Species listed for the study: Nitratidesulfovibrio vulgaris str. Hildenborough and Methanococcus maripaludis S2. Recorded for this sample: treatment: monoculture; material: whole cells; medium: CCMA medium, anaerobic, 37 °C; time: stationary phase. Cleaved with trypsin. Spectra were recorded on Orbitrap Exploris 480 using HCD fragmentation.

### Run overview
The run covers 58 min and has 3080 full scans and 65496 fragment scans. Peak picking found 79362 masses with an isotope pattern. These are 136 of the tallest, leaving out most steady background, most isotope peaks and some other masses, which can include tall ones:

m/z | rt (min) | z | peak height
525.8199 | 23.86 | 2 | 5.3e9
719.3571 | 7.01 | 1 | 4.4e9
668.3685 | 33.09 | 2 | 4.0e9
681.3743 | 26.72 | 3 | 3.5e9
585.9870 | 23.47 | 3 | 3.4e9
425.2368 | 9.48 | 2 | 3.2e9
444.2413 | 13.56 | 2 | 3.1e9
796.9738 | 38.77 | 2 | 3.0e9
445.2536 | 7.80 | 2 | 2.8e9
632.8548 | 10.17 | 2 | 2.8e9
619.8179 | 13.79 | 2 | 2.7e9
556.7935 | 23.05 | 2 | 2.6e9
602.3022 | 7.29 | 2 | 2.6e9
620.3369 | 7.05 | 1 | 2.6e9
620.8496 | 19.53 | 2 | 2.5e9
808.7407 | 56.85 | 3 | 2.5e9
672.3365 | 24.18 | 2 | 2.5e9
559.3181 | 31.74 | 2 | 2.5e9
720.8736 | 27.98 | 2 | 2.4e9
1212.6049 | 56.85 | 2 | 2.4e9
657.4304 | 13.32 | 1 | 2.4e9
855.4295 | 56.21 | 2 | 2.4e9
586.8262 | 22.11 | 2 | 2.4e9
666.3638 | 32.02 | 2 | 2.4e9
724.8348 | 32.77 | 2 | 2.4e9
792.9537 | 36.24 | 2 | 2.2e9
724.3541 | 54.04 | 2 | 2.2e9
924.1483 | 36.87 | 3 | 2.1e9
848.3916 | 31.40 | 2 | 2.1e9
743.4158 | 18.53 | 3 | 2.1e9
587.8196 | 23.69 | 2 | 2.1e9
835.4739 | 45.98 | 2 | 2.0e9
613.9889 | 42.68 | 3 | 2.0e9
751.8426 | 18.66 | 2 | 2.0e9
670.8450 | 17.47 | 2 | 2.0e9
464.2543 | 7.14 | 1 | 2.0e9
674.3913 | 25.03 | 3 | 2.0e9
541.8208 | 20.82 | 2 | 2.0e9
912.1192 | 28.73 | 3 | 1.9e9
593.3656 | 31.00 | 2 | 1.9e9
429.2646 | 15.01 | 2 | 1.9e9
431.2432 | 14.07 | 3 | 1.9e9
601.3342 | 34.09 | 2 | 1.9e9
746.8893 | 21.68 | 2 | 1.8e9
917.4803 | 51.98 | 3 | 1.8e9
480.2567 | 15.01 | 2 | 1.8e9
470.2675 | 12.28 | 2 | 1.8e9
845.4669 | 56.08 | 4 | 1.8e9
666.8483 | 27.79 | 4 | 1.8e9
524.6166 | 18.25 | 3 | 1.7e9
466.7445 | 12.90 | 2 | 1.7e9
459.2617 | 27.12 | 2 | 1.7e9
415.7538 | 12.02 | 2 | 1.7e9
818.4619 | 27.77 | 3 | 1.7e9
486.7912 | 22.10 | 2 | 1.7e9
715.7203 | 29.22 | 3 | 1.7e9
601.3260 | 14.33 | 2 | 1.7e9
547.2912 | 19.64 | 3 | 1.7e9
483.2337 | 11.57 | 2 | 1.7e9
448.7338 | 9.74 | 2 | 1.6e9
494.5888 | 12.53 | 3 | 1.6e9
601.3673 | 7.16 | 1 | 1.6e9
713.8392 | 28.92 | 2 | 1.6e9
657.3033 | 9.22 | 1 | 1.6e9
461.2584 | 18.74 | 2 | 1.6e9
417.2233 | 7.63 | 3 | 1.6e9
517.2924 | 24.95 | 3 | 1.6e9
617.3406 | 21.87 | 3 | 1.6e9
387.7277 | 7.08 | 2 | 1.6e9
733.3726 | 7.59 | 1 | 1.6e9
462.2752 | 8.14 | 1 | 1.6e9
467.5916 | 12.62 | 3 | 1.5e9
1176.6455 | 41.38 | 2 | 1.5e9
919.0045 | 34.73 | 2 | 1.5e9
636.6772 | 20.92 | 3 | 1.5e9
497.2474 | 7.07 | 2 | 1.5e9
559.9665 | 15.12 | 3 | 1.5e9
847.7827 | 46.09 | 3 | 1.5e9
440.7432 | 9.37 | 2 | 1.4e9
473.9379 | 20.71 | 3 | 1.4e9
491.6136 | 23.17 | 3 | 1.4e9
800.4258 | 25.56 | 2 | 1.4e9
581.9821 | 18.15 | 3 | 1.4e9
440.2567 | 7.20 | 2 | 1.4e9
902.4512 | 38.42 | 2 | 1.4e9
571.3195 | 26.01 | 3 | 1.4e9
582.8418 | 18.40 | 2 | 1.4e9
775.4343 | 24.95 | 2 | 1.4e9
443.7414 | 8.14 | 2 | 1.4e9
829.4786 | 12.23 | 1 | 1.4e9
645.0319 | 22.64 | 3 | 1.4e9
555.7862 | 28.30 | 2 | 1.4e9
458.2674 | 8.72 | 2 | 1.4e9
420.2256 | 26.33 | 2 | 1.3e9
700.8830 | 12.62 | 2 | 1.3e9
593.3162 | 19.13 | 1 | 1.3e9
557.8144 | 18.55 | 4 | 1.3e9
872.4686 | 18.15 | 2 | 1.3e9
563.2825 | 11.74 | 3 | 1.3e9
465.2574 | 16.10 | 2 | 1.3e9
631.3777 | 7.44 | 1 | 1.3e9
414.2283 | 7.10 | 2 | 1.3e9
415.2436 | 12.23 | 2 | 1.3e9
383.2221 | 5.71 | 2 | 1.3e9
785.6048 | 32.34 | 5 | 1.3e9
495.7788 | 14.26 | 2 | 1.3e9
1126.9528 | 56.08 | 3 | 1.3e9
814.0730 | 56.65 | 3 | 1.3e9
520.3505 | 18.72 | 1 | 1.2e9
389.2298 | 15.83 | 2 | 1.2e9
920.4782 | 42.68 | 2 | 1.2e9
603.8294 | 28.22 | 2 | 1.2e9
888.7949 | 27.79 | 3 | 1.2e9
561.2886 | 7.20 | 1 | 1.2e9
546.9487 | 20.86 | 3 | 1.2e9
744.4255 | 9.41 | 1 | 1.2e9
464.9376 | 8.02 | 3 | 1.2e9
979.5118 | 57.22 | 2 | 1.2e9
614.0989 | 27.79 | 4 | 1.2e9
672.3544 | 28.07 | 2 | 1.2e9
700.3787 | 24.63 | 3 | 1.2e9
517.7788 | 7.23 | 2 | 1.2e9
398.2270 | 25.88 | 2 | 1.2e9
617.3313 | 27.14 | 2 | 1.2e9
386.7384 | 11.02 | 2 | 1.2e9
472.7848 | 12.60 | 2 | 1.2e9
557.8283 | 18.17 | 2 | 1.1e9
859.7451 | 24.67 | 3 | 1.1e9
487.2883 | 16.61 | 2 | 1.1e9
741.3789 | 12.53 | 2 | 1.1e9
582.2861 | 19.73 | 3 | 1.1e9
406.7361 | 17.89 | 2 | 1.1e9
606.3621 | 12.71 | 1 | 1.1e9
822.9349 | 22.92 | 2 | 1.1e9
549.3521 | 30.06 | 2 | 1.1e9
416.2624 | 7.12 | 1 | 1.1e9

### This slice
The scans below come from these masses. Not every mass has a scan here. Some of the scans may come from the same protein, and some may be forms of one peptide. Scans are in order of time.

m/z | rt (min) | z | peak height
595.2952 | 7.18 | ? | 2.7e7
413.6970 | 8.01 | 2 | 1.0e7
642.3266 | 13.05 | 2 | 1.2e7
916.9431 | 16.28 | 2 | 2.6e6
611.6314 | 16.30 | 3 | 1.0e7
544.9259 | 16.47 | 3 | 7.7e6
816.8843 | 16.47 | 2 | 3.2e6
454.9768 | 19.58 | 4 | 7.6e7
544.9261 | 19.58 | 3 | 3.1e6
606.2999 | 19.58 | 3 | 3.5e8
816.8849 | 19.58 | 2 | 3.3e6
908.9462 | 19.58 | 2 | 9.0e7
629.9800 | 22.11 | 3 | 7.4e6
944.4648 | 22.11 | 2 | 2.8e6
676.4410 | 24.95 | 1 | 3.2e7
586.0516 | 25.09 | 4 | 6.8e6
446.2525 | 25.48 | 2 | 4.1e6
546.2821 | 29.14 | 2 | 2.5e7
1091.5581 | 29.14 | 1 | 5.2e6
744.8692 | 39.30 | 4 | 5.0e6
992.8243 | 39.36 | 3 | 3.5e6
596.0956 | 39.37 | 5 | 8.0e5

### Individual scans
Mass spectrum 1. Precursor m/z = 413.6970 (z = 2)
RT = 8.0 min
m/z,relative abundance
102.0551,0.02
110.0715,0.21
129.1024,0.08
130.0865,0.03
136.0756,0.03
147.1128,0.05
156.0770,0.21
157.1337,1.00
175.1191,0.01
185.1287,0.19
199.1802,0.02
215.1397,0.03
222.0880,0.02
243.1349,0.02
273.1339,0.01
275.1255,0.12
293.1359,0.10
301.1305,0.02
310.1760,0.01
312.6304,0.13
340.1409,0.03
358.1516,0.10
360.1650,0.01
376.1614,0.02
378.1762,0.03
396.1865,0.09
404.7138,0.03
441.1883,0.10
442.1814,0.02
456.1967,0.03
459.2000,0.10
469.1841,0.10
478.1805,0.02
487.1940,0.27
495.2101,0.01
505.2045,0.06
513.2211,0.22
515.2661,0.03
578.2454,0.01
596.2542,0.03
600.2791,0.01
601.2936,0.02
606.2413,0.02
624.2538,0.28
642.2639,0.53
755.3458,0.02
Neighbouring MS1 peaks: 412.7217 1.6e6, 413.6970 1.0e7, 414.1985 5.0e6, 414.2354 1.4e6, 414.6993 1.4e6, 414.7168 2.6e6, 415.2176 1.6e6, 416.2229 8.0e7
Ion assignments: 157.1337 a2, 642.2639 y5, 624.2538 y5-H2O, 487.1940 internal EGYH, 513.2211 y4, 156.0770 y1, 110.0715 immonium H, 185.1287 b2, 312.6304 y5-H2O(2+), 275.1255 y2-H2O, 293.1359 y2, 358.1516 internal GYH, 215.1397 internal IE-CO, 378.1762 y6(2+), 136.0756 immonium Y, 456.1967 y3, 755.3458 y6, 102.0551 immonium E, 243.1349 internal IE, 301.1305 internal YH, 495.2101 y4-H2O, 273.1339 internal YH-CO
Best candidate: AIEGYHH (99%)
Protein: Coenzyme F420 hydrogenase subunit alpha (fruA, Q6LXG9)

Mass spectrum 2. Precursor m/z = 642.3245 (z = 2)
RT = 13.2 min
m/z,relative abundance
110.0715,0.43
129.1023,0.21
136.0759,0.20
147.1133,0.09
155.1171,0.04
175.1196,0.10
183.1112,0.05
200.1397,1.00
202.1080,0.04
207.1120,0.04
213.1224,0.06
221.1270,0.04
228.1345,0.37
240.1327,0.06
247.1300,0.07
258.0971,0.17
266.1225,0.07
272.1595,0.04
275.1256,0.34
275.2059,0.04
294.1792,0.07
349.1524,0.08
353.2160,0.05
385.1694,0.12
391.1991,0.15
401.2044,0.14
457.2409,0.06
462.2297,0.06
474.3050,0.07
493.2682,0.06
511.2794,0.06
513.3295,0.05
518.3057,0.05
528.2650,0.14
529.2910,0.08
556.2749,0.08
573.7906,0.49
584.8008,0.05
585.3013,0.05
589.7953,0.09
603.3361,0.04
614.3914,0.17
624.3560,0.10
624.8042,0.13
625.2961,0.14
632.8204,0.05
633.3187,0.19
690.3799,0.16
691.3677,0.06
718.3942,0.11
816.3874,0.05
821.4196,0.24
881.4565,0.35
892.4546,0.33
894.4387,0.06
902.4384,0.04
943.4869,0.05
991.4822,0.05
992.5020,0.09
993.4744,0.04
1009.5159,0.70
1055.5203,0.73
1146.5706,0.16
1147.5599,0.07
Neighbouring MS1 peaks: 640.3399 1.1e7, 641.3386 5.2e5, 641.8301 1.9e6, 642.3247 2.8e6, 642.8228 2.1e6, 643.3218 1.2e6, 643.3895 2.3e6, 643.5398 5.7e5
Ion assignments: 1009.5159 y8, 573.7906 y9(2+), 110.0715 immonium H, 881.4565 y7, 275.1256 b2, 136.0759 immonium Y, 633.3187 p-H2O(2+), 1146.5706 y9, 385.1694 b3-H2O, 718.3942 y6, 175.1196 y1, 247.1300 a2
Best candidate: HHQYAEVIMR (99%)
Protein: Coenzyme F420 hydrogenase subunit alpha (fruA, Q6LXG9)

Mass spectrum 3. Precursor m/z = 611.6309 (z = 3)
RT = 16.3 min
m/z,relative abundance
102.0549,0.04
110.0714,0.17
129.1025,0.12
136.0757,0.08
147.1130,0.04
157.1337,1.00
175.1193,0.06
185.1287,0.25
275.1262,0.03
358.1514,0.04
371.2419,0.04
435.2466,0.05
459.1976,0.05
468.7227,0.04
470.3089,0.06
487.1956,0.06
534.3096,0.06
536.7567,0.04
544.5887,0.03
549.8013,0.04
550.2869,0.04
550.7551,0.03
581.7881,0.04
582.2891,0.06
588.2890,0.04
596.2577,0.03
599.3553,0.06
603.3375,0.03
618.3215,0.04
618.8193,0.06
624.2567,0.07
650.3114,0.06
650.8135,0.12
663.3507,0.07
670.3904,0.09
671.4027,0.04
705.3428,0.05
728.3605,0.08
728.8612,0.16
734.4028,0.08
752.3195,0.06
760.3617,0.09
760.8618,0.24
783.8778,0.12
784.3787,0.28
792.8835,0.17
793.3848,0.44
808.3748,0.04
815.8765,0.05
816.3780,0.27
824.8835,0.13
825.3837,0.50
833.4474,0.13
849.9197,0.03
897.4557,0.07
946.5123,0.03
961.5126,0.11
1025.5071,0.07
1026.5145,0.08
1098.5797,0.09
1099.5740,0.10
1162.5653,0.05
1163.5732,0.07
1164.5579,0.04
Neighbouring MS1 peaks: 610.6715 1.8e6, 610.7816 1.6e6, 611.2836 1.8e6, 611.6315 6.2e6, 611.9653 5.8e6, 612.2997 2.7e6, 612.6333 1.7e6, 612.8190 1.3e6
Ion assignments: 157.1337 a2, 816.3780 y13-NH3(2+), 185.1287 b2, 110.0714 immonium H, 792.8835 y13-CH4SO(2+), 824.8835 y13(2+), 833.4474 y7-CH4SO, 961.5126 y8-CH4SO, 760.3617 y12(2+), 670.3904 y6-CH4SO, 136.0757 immonium Y, 728.3605 y12-CH4SO(2+), 1026.5145 y8+i, 1163.5732 y9+i, 663.3507 y5, 897.4557 y7, 1025.5071 y8, 599.3553 y5-CH4SO, 534.3096 y4, 487.1956 internal EGYH, 175.1193 y1, 650.3114 y10(2+), 582.2891 y9(2+)+i, 470.3089 y4-CH4SO, 1162.5653 y9, 815.8765 y13-H2O(2+), 435.2466 y3, 358.1514 internal GYH, 581.7881 y9(2+), 808.3748 b7, 618.3215 y10-CH4SO(2+), 102.0549 immonium E, 468.7227 b8(2+), 371.2419 y3-CH4SO
Best candidate: AIEGYHHQYAEVIM[Oxidation]R (99%)
Protein: Coenzyme F420 hydrogenase subunit alpha (fruA, Q6LXG9)

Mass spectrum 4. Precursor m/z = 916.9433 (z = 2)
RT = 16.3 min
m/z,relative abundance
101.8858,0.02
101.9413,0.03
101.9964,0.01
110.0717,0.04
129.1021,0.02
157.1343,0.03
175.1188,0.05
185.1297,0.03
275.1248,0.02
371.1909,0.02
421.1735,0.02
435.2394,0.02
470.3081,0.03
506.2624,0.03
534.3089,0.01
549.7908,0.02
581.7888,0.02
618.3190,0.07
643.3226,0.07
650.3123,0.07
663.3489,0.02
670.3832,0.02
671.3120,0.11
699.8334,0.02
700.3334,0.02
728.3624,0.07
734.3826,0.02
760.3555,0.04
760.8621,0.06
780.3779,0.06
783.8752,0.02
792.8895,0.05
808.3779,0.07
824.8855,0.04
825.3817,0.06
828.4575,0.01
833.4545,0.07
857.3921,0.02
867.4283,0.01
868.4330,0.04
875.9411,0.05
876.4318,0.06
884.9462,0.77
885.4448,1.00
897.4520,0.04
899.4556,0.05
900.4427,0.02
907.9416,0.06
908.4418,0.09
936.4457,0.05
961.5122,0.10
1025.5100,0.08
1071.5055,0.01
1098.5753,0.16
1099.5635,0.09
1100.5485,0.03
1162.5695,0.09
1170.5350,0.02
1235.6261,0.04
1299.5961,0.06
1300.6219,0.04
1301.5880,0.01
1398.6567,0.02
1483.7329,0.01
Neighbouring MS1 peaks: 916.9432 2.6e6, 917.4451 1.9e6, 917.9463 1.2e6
The same neutral mass as scan 3, in a different charge state and at about the same time. The peaks in common include that scan's y5, y7, y8, y9, y9(2+), y10(2+), y12(2+) and y13(2+).
Ion assignments: 885.4448 p-CH4SO(2+)+i, 884.9462 p-CH4SO(2+), 1098.5753 y9-CH4SO, 671.3120 b6, 961.5122 y8-CH4SO, 1162.5695 y9, 908.4418 p-NH3(2+), 1025.5100 y8, 728.3624 y12-CH4SO(2+), 618.3190 y10-CH4SO(2+), 643.3226 a6, 650.3123 y10(2+), 808.3779 b7, 833.4545 y7-CH4SO, 780.3779 a7, 760.8621 y12(2+)+i, 1299.5961 b11, 825.3817 y13(2+)+i, 907.9416 p-H2O(2+), 175.1188 y1, 936.4457 b8, 897.4520 y7, 760.3555 y12(2+), 110.0717 immonium H, 1235.6261 y10-CH4SO, 824.8855 y13(2+), 185.1297 b2, 470.3081 y4-CH4SO, 157.1343 a2, 700.3334 b12(2+)+i, 699.8334 b12(2+), 1398.6567 b12, 549.7908 y9-CH4SO(2+), 581.7888 y9(2+), 435.2394 y3, 734.3826 y6, 371.1909 b4, 663.3489 y5, 1170.5350 b10, 534.3089 y4
Best candidate: AIEGYHHQYAEVIM[Oxidation]R (99%)
Protein: Coenzyme F420 hydrogenase subunit alpha (fruA, Q6LXG9)

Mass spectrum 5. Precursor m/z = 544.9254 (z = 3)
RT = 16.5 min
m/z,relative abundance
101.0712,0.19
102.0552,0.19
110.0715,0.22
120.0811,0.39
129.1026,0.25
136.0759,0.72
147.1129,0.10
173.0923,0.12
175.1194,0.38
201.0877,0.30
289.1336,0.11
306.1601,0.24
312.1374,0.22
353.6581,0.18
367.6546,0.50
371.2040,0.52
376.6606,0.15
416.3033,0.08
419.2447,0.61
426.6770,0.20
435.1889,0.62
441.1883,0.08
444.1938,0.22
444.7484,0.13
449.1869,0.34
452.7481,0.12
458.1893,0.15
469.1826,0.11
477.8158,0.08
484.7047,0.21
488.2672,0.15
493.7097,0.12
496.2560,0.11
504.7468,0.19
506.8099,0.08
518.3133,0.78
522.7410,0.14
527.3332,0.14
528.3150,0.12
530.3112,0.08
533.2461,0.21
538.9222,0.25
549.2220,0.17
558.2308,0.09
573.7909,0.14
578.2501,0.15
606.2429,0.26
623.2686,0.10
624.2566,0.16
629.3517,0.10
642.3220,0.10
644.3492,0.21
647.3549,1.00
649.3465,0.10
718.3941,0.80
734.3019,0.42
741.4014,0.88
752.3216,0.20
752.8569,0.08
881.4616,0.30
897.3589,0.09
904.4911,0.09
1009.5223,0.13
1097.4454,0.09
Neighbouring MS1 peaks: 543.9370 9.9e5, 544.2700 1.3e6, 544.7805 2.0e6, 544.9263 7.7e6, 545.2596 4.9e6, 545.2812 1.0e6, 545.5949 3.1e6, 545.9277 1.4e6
Against scan 2, the neutral mass is about 349.12 Da heavier. The peaks in common include that scan's y1, y6, y7, y8 and y9(2+). Shifted by that mass: scan 2's b2 to 624.2566 (b5 here).
Ion assignments: 647.3549 y5, 718.3941 y6, 518.3133 y4, 136.0759 immonium Y, 419.2447 y3, 367.6546 b6-H2O(2+), 734.3019 b6-H2O, 175.1194 y1, 449.1869 b7-H2O(2+), 201.0877 internal AE, 881.4616 y7, 606.2429 b5-H2O, 538.9222 p-H2O(3+), 306.1601 y2, 110.0715 immonium H, 484.7047 b8-H2O(2+), 752.3216 b6, 102.0552 a1, 101.0712 immonium Q, 549.2220 b9-H2O(2+), 624.2566 b5, 376.6606 b6(2+), 458.1893 b7(2+), 573.7909 y9(2+), 1009.5223 y8, 493.7097 b8(2+), 173.0923 internal AE-CO, 289.1336 y2-NH3, 496.2560 y8-H2O(2+), 469.1826 b4-H2O, 629.3517 y5-H2O, 642.3220 y10(2+), 897.3589 b7-H2O, 1097.4454 b9-H2O, 558.2308 b9(2+)
Best candidate: EGYHHQYAEVIMR (99%)
Protein: Coenzyme F420 hydrogenase subunit alpha (fruA, Q6LXG9)

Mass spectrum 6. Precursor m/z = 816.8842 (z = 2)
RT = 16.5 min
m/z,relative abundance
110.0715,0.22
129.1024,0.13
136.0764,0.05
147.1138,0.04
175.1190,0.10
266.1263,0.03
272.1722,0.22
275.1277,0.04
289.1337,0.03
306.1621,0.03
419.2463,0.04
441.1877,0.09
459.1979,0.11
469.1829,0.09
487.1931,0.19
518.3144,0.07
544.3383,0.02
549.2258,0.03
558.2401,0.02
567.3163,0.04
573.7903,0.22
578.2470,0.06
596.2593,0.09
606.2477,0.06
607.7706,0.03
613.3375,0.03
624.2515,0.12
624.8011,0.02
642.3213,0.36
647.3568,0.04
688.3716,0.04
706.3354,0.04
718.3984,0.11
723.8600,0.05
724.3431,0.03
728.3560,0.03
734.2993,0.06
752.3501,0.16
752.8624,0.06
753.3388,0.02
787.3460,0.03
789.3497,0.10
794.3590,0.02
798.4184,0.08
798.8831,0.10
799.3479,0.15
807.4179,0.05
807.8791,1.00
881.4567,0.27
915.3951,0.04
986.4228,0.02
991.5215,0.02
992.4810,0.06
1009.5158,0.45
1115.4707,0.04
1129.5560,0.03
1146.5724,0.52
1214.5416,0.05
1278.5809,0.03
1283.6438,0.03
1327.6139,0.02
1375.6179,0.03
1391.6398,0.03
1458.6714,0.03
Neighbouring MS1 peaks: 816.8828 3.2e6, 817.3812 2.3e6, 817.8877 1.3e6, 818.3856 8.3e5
Same neutral mass as scan 5, in a different charge state and at about the same time. Shared peaks include scan 5's y3, y4, y5, y6, y7, y8, y9(2+) and y10(2+).
Ion assignments: 807.8791 p-H2O(2+), 1146.5724 y9, 1009.5158 y8, 642.3213 y10(2+), 881.4567 y7, 573.7903 y9(2+), 110.0715 immonium H, 487.1931 b4, 752.3501 y12(2+), 624.2515 b5, 718.3984 y6, 459.1979 a4, 175.1190 y1, 469.1829 b4-H2O, 596.2593 a5, 518.3144 y4, 734.2993 b6-H2O, 606.2477 b5-H2O, 992.4810 y8-NH3, 1214.5416 b10, 723.8600 y11(2+), 136.0764 immonium Y, 275.1277 internal HH, 419.2463 y3, 647.3568 y5, 1115.4707 b9, 915.3951 b7, 607.7706 b10(2+), 1458.6714 b12, 306.1621 y2, 289.1337 y2-NH3, 1129.5560 y9-NH3, 266.1263 internal HQ, 1283.6438 y10, 549.2258 b9-H2O(2+), 991.5215 y8-H2O, 1327.6139 b11, 558.2401 b9(2+), 986.4228 b8
Best candidate: EGYHHQYAEVIMR (99%)
Protein: Coenzyme F420 hydrogenase subunit alpha (fruA, Q6LXG9)

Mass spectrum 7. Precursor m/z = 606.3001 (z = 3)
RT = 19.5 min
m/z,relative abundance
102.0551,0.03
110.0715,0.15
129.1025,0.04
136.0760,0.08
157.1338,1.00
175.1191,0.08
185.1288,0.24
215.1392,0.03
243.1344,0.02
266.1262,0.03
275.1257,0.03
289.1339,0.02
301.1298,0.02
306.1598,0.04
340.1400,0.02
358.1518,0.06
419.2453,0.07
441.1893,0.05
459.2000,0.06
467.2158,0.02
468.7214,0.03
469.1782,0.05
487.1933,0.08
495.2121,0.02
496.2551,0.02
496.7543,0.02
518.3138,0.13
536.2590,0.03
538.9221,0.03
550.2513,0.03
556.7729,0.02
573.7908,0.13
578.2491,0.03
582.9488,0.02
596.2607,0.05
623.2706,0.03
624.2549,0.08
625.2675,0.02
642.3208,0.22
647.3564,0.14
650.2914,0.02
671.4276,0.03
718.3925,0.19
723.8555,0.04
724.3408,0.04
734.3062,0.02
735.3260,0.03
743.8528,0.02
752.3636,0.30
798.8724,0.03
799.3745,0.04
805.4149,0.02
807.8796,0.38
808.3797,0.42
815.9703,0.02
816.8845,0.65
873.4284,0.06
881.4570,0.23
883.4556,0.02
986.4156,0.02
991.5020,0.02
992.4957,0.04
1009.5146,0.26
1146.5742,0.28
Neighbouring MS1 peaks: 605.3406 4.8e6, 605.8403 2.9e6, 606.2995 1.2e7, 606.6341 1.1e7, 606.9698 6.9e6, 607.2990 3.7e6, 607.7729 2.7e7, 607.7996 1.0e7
Relative to scan 3, this peptide measures about 15.99 Da lighter. Recurring here: scan 3's b2, b7, b8(2+) and y1. Moved by the same mass: scan 3's y3 to 419.2453, y4 to 518.3138, y5 to 647.3564, y7 to 881.4570, y8 to 1009.5146.
Ion assignments: 157.1338 a2, 816.8845 y13(2+), 808.3797 b7, 807.8796 y13-H2O(2+), 752.3636 y12(2+), 1146.5742 y9, 1009.5146 y8, 185.1288 b2, 881.4570 y7, 642.3208 y10(2+), 718.3925 y6, 110.0715 immonium H, 647.3564 y5, 518.3138 y4, 573.7908 y9(2+), 487.1933 internal EGYH, 136.0760 immonium Y, 175.1191 y1, 419.2453 y3, 358.1518 internal GYH, 873.4284 y14(2+), 992.4957 y8-NH3, 723.8555 y11(2+), 306.1598 y2, 550.2513 b9(2+), 215.1392 internal IE-CO, 468.7214 b8(2+), 275.1257 internal HH, 102.0551 immonium E, 266.1262 internal HQ, 289.1339 y2-NH3, 495.2121 internal GYHH, 243.1344 internal IE, 650.2914 b11(2+), 991.5020 y8-H2O, 496.7543 y8-H2O(2+)+i, 743.8528 y12-NH3(2+), 496.2551 y8-H2O(2+), 301.1298 internal YH
Best candidate: AIEGYHHQYAEVIMR (99%)
Protein: Coenzyme F420 hydrogenase subunit alpha (fruA, Q6LXG9)

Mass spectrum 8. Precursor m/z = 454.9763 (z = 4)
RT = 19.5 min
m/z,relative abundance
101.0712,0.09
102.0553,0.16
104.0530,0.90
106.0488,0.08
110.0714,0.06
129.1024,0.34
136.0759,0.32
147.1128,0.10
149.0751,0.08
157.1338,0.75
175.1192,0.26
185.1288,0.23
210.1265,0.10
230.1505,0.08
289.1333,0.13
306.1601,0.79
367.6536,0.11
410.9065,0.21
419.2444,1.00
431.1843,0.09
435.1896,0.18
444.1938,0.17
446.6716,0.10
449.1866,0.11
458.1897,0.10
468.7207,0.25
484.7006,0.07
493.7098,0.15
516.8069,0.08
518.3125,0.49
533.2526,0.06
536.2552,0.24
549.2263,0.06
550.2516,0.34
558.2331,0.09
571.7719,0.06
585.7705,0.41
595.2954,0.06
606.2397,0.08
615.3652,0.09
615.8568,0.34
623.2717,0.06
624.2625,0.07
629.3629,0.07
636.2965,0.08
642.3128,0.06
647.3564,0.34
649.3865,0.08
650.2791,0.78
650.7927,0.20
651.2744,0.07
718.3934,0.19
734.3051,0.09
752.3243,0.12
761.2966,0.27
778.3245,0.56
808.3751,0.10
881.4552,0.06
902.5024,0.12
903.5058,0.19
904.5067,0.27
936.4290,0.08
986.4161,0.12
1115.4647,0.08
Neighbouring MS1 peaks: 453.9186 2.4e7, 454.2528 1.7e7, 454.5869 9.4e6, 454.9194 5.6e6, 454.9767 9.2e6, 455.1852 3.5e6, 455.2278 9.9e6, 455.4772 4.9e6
The same neutral mass as scan 7, at another charge and at about the same time. Recurring here: that scan's b9(2+), y1, y2, y3, y4, y5, y6 and y7.
Ion assignments: 419.2444 y3, 104.0530 immonium M, 306.1601 y2, 157.1338 a2, 518.3125 y4, 585.7705 b10(2+), 550.2516 b9(2+), 647.3564 y5, 136.0759 immonium Y, 175.1192 y1, 468.7207 b8(2+), 185.1288 b2, 718.3934 y6, 102.0553 immonium E, 289.1333 y2-NH3, 808.3751 b7, 210.1265 y3(2+), 101.0712 immonium Q, 936.4290 b8, 881.4552 y7, 110.0714 immonium H
Best candidate: AIEGYHHQYAEVIMR (99%)
Protein: Coenzyme F420 hydrogenase subunit alpha (fruA, Q6LXG9)

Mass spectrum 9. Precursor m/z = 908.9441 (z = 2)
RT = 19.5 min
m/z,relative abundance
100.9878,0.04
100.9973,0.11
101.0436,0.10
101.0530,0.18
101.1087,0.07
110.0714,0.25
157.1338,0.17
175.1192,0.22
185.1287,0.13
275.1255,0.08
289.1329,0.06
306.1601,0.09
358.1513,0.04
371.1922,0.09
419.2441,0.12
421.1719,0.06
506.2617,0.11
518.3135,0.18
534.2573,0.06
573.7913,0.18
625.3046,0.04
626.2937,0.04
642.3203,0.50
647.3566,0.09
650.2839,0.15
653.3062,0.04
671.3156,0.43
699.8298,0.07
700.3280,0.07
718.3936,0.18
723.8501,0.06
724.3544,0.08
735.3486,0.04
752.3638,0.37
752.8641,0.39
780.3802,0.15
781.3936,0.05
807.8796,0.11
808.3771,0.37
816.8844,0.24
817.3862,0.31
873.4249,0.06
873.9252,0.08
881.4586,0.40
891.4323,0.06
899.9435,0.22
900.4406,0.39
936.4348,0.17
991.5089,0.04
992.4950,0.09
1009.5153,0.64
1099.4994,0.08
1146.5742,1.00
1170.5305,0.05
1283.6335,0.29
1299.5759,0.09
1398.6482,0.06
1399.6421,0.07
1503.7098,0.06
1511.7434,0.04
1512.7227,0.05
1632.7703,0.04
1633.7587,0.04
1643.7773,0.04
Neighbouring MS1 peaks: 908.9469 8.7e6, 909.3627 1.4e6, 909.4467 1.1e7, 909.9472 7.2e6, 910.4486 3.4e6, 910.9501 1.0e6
The same neutral mass as scan 8, in a different charge state and at about the same time. Recurring here: scan 8's b8, y1, y2, y3, y4, y5, y6 and y7.
Ion assignments: 1146.5742 y9, 1009.5153 y8, 642.3203 y10(2+), 671.3156 b6, 881.4586 y7, 752.8641 y12(2+)+i, 900.4406 p-NH3(2+), 808.3771 b7, 752.3638 y12(2+), 817.3862 y13(2+)+i, 1283.6335 y10, 110.0714 immonium H, 816.8844 y13(2+), 899.9435 p-H2O(2+), 175.1192 y1, 718.3936 y6, 573.7913 y9(2+), 518.3135 y4, 157.1338 a2, 936.4348 b8, 780.3802 a7, 185.1287 b2, 419.2441 y3, 807.8796 y13-H2O(2+), 506.2617 a5, 371.1922 b4, 1299.5759 b11, 647.3566 y5, 306.1601 y2, 992.4950 y8-NH3, 275.1255 internal HH, 873.9252 y14(2+)+i, 724.3544 y11(2+)+i, 1099.4994 b9, 700.3280 b12(2+)+i, 699.8298 b12(2+), 1399.6421 b12+i, 1398.6482 b12, 534.2573 b5, 873.4249 y14(2+), 289.1329 y2-NH3, 723.8501 y11(2+), 1503.7098 y12, 1170.5305 b10, 358.1513 internal GYH, 653.3062 b6-H2O, 991.5089 y8-H2O, 1511.7434 b13, 1632.7703 y13
Best candidate: AIEGYHHQYAEVIMR (99%)
Protein: Coenzyme F420 hydrogenase subunit alpha (fruA, Q6LXG9)

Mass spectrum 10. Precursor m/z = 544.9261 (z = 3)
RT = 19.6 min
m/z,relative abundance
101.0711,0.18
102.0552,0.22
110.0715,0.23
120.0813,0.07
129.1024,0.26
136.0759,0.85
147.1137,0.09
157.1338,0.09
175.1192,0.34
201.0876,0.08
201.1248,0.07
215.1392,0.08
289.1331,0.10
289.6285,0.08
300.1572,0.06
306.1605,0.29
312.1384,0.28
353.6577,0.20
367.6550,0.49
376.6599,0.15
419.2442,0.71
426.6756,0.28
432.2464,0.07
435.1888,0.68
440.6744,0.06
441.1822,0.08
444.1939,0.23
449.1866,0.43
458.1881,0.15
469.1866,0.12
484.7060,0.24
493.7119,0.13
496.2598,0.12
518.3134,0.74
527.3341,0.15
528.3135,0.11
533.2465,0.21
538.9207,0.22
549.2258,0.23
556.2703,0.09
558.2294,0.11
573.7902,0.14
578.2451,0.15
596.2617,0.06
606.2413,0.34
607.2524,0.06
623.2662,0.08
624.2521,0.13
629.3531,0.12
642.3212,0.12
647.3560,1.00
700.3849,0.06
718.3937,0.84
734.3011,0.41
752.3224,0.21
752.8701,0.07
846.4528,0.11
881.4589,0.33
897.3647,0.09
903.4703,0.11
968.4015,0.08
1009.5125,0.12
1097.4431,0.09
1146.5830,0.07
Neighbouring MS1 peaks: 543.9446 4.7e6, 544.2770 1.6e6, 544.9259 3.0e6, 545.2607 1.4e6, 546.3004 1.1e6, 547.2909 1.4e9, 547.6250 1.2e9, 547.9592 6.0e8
Same precursor as scan 5, but 3 min later. Recurring here: scan 5's y3, y4, y5, y6, y7, y8, y9(2+) and y10(2+).
Ion assignments: 647.3560 y5, 136.0759 immonium Y, 718.3937 y6, 518.3134 y4, 419.2442 y3, 367.6550 b6-H2O(2+), 449.1866 b7-H2O(2+), 734.3011 b6-H2O, 175.1192 y1, 606.2413 b5-H2O, 881.4589 y7, 306.1605 y2, 484.7060 b8-H2O(2+), 110.0715 immonium H, 549.2258 b9-H2O(2+), 538.9207 p-H2O(3+), 102.0552 a1, 101.0711 immonium Q, 458.1881 b7(2+), 376.6599 b6(2+), 573.7902 y9(2+), 493.7119 b8(2+), 624.2521 b5, 1009.5125 y8, 496.2598 y8-H2O(2+), 642.3212 y10(2+), 629.3531 y5-H2O, 469.1866 b4-H2O, 558.2294 b9(2+), 289.1331 y2-NH3, 897.3647 b7-H2O, 1097.4431 b9-H2O, 968.4015 b8-H2O, 201.0876 internal AE, 1146.5830 y9, 700.3849 y6-H2O, 596.2617 a5, 300.1572 internal AEV
Best candidate: EGYHHQYAEVIMR (99%)
Protein: Coenzyme F420 hydrogenase subunit alpha (fruA, Q6LXG9)

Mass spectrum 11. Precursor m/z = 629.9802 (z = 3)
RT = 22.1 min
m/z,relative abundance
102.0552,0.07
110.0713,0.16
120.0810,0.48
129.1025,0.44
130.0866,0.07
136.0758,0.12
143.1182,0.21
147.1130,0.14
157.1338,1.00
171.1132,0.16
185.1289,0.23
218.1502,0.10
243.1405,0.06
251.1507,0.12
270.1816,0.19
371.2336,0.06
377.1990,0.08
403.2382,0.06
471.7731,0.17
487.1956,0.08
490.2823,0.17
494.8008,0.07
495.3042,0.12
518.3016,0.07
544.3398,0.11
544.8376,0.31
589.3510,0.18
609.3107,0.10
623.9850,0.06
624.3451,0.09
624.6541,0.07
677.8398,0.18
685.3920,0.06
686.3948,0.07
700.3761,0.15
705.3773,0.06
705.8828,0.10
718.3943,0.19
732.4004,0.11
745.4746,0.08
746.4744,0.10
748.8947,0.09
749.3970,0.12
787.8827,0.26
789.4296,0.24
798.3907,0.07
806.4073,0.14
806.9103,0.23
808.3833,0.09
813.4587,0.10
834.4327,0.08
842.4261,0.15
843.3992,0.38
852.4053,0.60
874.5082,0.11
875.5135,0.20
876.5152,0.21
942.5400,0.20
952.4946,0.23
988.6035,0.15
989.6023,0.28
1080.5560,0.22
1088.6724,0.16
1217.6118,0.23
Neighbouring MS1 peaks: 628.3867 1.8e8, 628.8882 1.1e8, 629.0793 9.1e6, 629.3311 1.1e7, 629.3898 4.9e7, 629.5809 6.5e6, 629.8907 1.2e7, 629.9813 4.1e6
Against scan 7, the neutral mass is about 71.04 Da heavier. The peaks in common include that scan's b2 and b7. Shifted by that mass: that scan's y2 to 377.1990 (y3 here), y3 to 490.2823 (y4 here), y4 to 589.3510 (y5 here), y5 to 718.3943 (y6 here), y6 to 789.4296 (y7 here).
Ion assignments: 157.1338 a2, 852.4053 y14(2+), 843.3992 y14-H2O(2+), 787.8827 y13(2+), 789.4296 y7, 185.1289 b2, 952.4946 y8, 1217.6118 y10, 1080.5560 y9, 718.3943 y6, 677.8398 y11(2+), 589.3510 y5, 490.2823 y4, 110.0713 immonium H, 136.0758 immonium Y, 609.3107 y10(2+), 808.3833 b7, 377.1990 y3, 487.1956 internal EGYH, 102.0552 immonium E
Best candidate: AIEGYHHQYAEVIMRA (99%)
Protein: Coenzyme F420 hydrogenase subunit alpha (fruA, Q6LXG9)

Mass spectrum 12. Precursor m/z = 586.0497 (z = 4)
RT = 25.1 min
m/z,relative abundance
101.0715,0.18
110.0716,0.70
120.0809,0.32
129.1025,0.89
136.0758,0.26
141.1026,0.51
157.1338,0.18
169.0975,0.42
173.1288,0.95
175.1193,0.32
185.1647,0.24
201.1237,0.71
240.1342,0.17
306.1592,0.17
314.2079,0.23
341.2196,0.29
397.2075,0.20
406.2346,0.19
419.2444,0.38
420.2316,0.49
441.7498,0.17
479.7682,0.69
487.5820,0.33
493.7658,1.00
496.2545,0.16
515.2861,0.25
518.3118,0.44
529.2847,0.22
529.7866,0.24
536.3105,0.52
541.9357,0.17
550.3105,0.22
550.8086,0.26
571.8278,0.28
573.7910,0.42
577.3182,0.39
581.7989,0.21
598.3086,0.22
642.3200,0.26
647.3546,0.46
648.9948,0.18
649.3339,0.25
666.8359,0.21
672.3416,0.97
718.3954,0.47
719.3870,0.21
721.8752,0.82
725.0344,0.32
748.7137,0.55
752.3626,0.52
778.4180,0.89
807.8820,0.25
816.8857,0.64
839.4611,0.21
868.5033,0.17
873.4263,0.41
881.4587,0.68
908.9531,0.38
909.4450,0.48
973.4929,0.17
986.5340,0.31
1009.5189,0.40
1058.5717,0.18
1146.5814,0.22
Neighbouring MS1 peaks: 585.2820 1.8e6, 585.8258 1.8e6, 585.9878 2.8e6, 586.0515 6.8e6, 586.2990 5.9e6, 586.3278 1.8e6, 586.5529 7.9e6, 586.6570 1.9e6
Relative to scan 7, the neutral mass is about 524.29 Da heavier. Shared peaks include that scan's y7, y8, y9, y9(2+), y10(2+), y12(2+), y13(2+) and y14(2+).
Ion assignments: 110.0716 immonium H, 881.4587 y7, 816.8857 y13(2+), 748.7137 y19(3+), 752.3626 y12(2+), 141.1026 a2, 718.3954 y6, 647.3546 y5, 518.3118 y4, 573.7910 y9(2+), 169.0975 b2, 873.4263 y14(2+), 1009.5189 y8, 419.2444 y3, 908.9531 y15(2+), 487.5820 b13(3+), 725.0344 y18(3+), 175.1193 y1, 642.3200 y10(2+), 136.0758 immonium Y, 807.8820 y13-H2O(2+), 649.3339 y16(3+)+i, 529.7866 b10(2+), 1146.5814 y9, 598.3086 b11(2+), 581.7989 p-NH3(4+), 666.8359 b12(2+), 397.2075 b4, 648.9948 y16(3+), 101.0715 immonium Q, 541.9357 b14(3+), 306.1592 y2, 496.2545 y8-H2O(2+)
Best candidate: PAVEKAIEGYHHQYAEVIMR (99%)
Protein: Coenzyme F420 hydrogenase subunit alpha (fruA, Q6LXG9)

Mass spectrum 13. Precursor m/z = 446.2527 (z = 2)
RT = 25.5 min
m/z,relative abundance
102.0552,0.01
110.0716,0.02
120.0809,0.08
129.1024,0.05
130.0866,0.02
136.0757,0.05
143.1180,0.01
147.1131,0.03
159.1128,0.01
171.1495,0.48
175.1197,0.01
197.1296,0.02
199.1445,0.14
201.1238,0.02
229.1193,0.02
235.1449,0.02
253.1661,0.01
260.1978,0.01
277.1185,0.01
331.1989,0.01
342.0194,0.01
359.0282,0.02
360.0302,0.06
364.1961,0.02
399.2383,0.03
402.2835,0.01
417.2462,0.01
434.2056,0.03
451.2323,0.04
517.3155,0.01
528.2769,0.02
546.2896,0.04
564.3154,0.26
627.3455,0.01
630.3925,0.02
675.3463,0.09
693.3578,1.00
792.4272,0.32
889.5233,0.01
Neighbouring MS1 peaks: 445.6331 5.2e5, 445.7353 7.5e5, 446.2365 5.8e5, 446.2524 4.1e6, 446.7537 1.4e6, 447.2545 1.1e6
Ion assignments: 693.3578 y5, 171.1495 a2, 792.4272 y6, 564.3154 y4, 199.1445 b2, 675.3463 y5-H2O, 120.0809 immonium F, 451.2323 y3, 434.2056 y3-NH3, 399.2383 internal EIR, 528.2769 internal EIRE, 229.1193 internal VE, 201.1238 internal VE-CO, 102.0552 immonium E, 277.1185 y2-H2O
Best candidate: VVEIREF (98%)
Protein: Coenzyme F420 hydrogenase subunit alpha (fruA, Q6LXG9)

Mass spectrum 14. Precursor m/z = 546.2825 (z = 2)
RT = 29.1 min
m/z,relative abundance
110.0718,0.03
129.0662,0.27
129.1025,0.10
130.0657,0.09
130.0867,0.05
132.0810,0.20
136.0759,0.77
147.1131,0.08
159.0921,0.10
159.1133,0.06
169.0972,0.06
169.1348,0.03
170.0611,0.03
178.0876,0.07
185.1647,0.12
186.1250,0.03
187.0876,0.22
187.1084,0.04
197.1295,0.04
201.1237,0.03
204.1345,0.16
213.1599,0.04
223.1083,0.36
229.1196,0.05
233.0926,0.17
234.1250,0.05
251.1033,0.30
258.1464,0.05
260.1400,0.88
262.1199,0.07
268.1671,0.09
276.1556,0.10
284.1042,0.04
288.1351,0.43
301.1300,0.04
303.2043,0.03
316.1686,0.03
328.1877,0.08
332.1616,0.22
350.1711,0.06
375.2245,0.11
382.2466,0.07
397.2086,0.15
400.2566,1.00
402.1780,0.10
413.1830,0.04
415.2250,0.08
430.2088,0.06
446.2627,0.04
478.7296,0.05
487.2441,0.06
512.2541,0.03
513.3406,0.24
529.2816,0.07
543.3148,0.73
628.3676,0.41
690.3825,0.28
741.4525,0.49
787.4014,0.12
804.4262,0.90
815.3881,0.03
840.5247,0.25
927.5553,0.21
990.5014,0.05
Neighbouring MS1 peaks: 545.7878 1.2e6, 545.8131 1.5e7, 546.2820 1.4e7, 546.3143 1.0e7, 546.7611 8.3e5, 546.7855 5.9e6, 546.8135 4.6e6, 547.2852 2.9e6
Ion assignments: 804.4262 y7, 260.1400 a2, 543.3148 y5, 288.1351 b2, 690.3825 y6, 397.2086 internal PAVE, 787.4014 y7-NH3, 375.2245 y3, 276.1556 y2, 402.1780 b3, 129.1025 y1-H2O, 159.0921 immonium W, 268.1671 internal PAV, 147.1131 y1, 430.2088 internal NFPA, 487.2441 y8-NH3(2+), 258.1464 y2-H2O, 990.5014 y8, 130.0867 y1-NH3, 446.2627 y4, 316.1686 internal FPA
Best candidate: TWNFPAVEK (99%)
Protein: Coenzyme F420 hydrogenase subunit alpha (fruA, Q6LXG9)

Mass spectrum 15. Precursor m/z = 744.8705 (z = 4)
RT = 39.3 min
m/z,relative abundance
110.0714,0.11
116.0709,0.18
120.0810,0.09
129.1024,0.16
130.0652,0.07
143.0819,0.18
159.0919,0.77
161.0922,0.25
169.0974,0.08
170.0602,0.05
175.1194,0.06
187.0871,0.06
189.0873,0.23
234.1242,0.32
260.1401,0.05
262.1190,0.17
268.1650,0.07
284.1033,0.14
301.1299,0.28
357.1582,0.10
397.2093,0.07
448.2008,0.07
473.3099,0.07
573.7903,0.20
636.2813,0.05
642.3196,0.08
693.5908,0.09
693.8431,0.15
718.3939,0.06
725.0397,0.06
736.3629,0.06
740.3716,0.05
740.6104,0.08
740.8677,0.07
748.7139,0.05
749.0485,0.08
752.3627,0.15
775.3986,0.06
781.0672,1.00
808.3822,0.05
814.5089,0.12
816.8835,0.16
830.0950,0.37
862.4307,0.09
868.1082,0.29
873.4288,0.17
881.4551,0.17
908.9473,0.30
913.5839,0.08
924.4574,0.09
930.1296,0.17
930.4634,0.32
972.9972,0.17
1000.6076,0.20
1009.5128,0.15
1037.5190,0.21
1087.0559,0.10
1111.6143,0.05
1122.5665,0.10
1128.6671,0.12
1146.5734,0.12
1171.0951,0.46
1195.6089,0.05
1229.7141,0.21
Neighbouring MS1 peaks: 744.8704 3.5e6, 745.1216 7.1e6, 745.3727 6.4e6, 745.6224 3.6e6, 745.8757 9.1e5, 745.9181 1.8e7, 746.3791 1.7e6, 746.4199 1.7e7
Relative to scan 12, this peptide measures about 635.28 Da heavier. Recurring here: scan 12's y9(2+), y10(2+), y12(2+), y13(2+), y14(2+), y15(2+), y18(3+) and y19(3+).
Ion assignments: 781.0672 y20(3+), 159.0919 immonium W, 1171.0951 y20(2+), 830.0950 y21(3+), 930.4634 y23(3+)+i, 234.1242 internal NF-CO, 908.9473 y15(2+), 868.1082 y22(3+), 301.1299 internal WN, 161.0922 a2, 189.0873 b2, 1037.5190 y17(2+), 573.7903 y9(2+), 881.4551 y7, 972.9972 y16(2+), 930.1296 y23(3+), 262.1190 internal NF, 873.4288 y14(2+), 816.8835 y13(2+), 752.3627 y12(2+), 1009.5128 y8, 1146.5734 y9, 110.0714 immonium H, 1122.5665 y19(2+), 1087.0559 y18(2+), 357.1582 b3-H2O, 120.0810 immonium F, 642.3196 y10(2+), 749.0485 y19(3+)+i, 169.0974 internal PA, 740.6104 p-NH3(4+), 740.8677 p-NH3(4+)+i, 268.1650 internal PAV, 397.2093 internal PAVE, 448.2008 internal WNF, 718.3939 y6, 175.1194 y1, 725.0397 y18(3+), 748.7139 y19(3+), 808.3822 y13-NH3(2+), 740.3716 p-H2O(4+), 636.2813 b5
Best candidate: STWNFPAVEKAIEGYHHQYAEVIMR (99%)
Protein: Coenzyme F420 hydrogenase subunit alpha (fruA, Q6LXG9)

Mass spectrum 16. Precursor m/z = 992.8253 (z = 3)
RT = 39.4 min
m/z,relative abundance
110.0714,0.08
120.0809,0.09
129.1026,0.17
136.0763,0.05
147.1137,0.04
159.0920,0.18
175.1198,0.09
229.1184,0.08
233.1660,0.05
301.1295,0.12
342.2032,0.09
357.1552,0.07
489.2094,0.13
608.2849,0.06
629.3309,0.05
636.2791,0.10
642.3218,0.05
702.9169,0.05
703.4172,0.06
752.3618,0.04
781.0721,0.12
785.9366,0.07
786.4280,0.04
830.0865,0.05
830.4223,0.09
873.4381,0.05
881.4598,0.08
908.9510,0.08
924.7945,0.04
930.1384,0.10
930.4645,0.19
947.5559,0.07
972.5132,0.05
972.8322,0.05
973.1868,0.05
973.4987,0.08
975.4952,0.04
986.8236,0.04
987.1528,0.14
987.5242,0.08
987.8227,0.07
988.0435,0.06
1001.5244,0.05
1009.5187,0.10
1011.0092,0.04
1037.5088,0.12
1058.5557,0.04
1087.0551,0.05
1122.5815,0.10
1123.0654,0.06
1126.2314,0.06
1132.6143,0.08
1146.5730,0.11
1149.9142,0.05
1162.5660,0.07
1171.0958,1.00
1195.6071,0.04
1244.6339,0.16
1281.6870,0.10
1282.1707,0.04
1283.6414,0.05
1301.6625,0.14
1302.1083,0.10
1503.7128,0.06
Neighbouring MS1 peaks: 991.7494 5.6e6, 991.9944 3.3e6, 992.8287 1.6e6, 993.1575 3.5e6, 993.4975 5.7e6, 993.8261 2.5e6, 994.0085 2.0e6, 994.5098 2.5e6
The same neutral mass as scan 15, at another charge and at about the same time. Recurring here: that scan's y10(2+), y12(2+), y14(2+), y15(2+), y17(2+), y18(2+), y19(2+) and y20(2+).
Ion assignments: 1171.0958 y20(2+), 159.0920 immonium W, 1244.6339 y21(2+), 1301.6625 y22(2+), 987.1528 p-NH3(3+), 489.2094 b4, 1037.5088 y17(2+), 301.1295 internal WN, 1146.5730 y9, 1009.5187 y8, 1122.5815 y19(2+), 636.2791 b5, 342.2032 internal EVI, 175.1198 y1, 120.0809 immonium F, 881.4598 y7, 908.9510 y15(2+), 110.0714 immonium H, 229.1184 internal VE, 1162.5660 y20-NH3(2+), 357.1552 b3-H2O, 1503.7128 y12, 608.2849 a5, 1087.0551 y18(2+), 1283.6414 y10, 136.0763 immonium Y, 642.3218 y10(2+), 873.4381 y14(2+), 752.3618 y12(2+), 986.8236 p-H2O(3+)
Best candidate: STWNFPAVEKAIEGYHHQYAEVIMR (99%)
Protein: Coenzyme F420 hydrogenase subunit alpha (fruA, Q6LXG9)

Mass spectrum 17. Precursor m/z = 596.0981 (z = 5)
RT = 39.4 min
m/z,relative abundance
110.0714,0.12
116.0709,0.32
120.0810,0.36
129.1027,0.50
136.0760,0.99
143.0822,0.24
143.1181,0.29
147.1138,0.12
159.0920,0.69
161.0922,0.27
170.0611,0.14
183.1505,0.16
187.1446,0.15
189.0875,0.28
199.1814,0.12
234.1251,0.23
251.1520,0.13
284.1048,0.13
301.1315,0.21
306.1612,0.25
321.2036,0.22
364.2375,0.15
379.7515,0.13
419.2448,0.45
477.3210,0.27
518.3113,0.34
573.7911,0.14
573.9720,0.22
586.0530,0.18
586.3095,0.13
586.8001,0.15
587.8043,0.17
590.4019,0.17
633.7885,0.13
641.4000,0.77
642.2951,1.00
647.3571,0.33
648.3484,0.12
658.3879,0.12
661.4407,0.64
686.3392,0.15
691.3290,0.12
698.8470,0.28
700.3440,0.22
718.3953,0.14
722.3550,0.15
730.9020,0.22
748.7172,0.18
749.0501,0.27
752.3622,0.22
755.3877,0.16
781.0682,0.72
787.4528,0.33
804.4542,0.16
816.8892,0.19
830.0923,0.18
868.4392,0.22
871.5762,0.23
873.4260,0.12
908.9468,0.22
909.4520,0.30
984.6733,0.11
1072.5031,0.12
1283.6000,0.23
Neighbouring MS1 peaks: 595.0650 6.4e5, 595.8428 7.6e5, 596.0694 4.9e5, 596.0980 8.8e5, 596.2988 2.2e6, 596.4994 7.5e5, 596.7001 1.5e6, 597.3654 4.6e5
Same neutral mass as scan 16, in a different charge state and at about the same time. The peaks in common include scan 16's y12(2+), y14(2+) and y15(2+).
Ion assignments: 136.0760 immonium Y, 781.0682 y20(3+), 159.0920 immonium W, 419.2448 y3, 120.0810 immonium F, 518.3113 y4, 647.3571 y5, 909.4520 y15(2+)+i, 189.0875 b2, 749.0501 y19(3+)+i, 161.0922 a2, 306.1612 y2, 752.3622 y12(2+), 908.9468 y15(2+), 816.8892 y13(2+), 830.0923 y21(3+), 748.7172 y19(3+), 573.7911 y9(2+), 718.3953 y6, 873.4260 y14(2+), 110.0714 immonium H
Best candidate: STWNFPAVEKAIEGYHHQYAEVIMR (99%)
Protein: Coenzyme F420 hydrogenase subunit alpha (fruA, Q6LXG9)

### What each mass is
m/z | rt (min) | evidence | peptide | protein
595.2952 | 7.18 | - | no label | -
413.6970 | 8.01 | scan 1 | AIEGYHH | fruA
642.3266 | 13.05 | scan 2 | HHQYAEVIMR | fruA
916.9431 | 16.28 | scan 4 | AIEGYHHQYAEVIM[Oxidation]R | fruA
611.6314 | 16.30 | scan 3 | AIEGYHHQYAEVIM[Oxidation]R | fruA
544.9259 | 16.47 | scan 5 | EGYHHQYAEVIMR | fruA
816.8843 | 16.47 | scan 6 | EGYHHQYAEVIMR | fruA
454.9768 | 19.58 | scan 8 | AIEGYHHQYAEVIMR | fruA
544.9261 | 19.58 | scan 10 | EGYHHQYAEVIMR | fruA
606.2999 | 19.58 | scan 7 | AIEGYHHQYAEVIMR | fruA
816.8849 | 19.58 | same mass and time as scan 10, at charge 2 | EGYHHQYAEVIMR | fruA
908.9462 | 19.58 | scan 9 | AIEGYHHQYAEVIMR | fruA
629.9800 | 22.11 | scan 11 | AIEGYHHQYAEVIMRA | fruA
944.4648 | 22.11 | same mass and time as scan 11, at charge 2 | AIEGYHHQYAEVIMRA | fruA
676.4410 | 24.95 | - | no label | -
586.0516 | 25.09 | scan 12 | PAVEKAIEGYHHQYAEVIMR | fruA
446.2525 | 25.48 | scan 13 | VVEIREF | fruA
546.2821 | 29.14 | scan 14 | TWNFPAVEK | fruA
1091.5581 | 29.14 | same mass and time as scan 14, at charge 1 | TWNFPAVEK | fruA
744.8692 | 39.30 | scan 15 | STWNFPAVEKAIEGYHHQYAEVIMR | fruA
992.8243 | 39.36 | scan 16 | STWNFPAVEKAIEGYHHQYAEVIMR | fruA
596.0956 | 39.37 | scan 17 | STWNFPAVEKAIEGYHHQYAEVIMR | fruA

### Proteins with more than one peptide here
- Scans 1, 2, 3, 4, 5, 6, 7, 8, 9, 10, 11, 12, 13, 14, 15, 16 and 17: 9 peptides of Coenzyme F420 hydrogenase subunit alpha (fruA, Q6LXG9). These scans cover residues 362-387 and 408-414 of its 414 residues.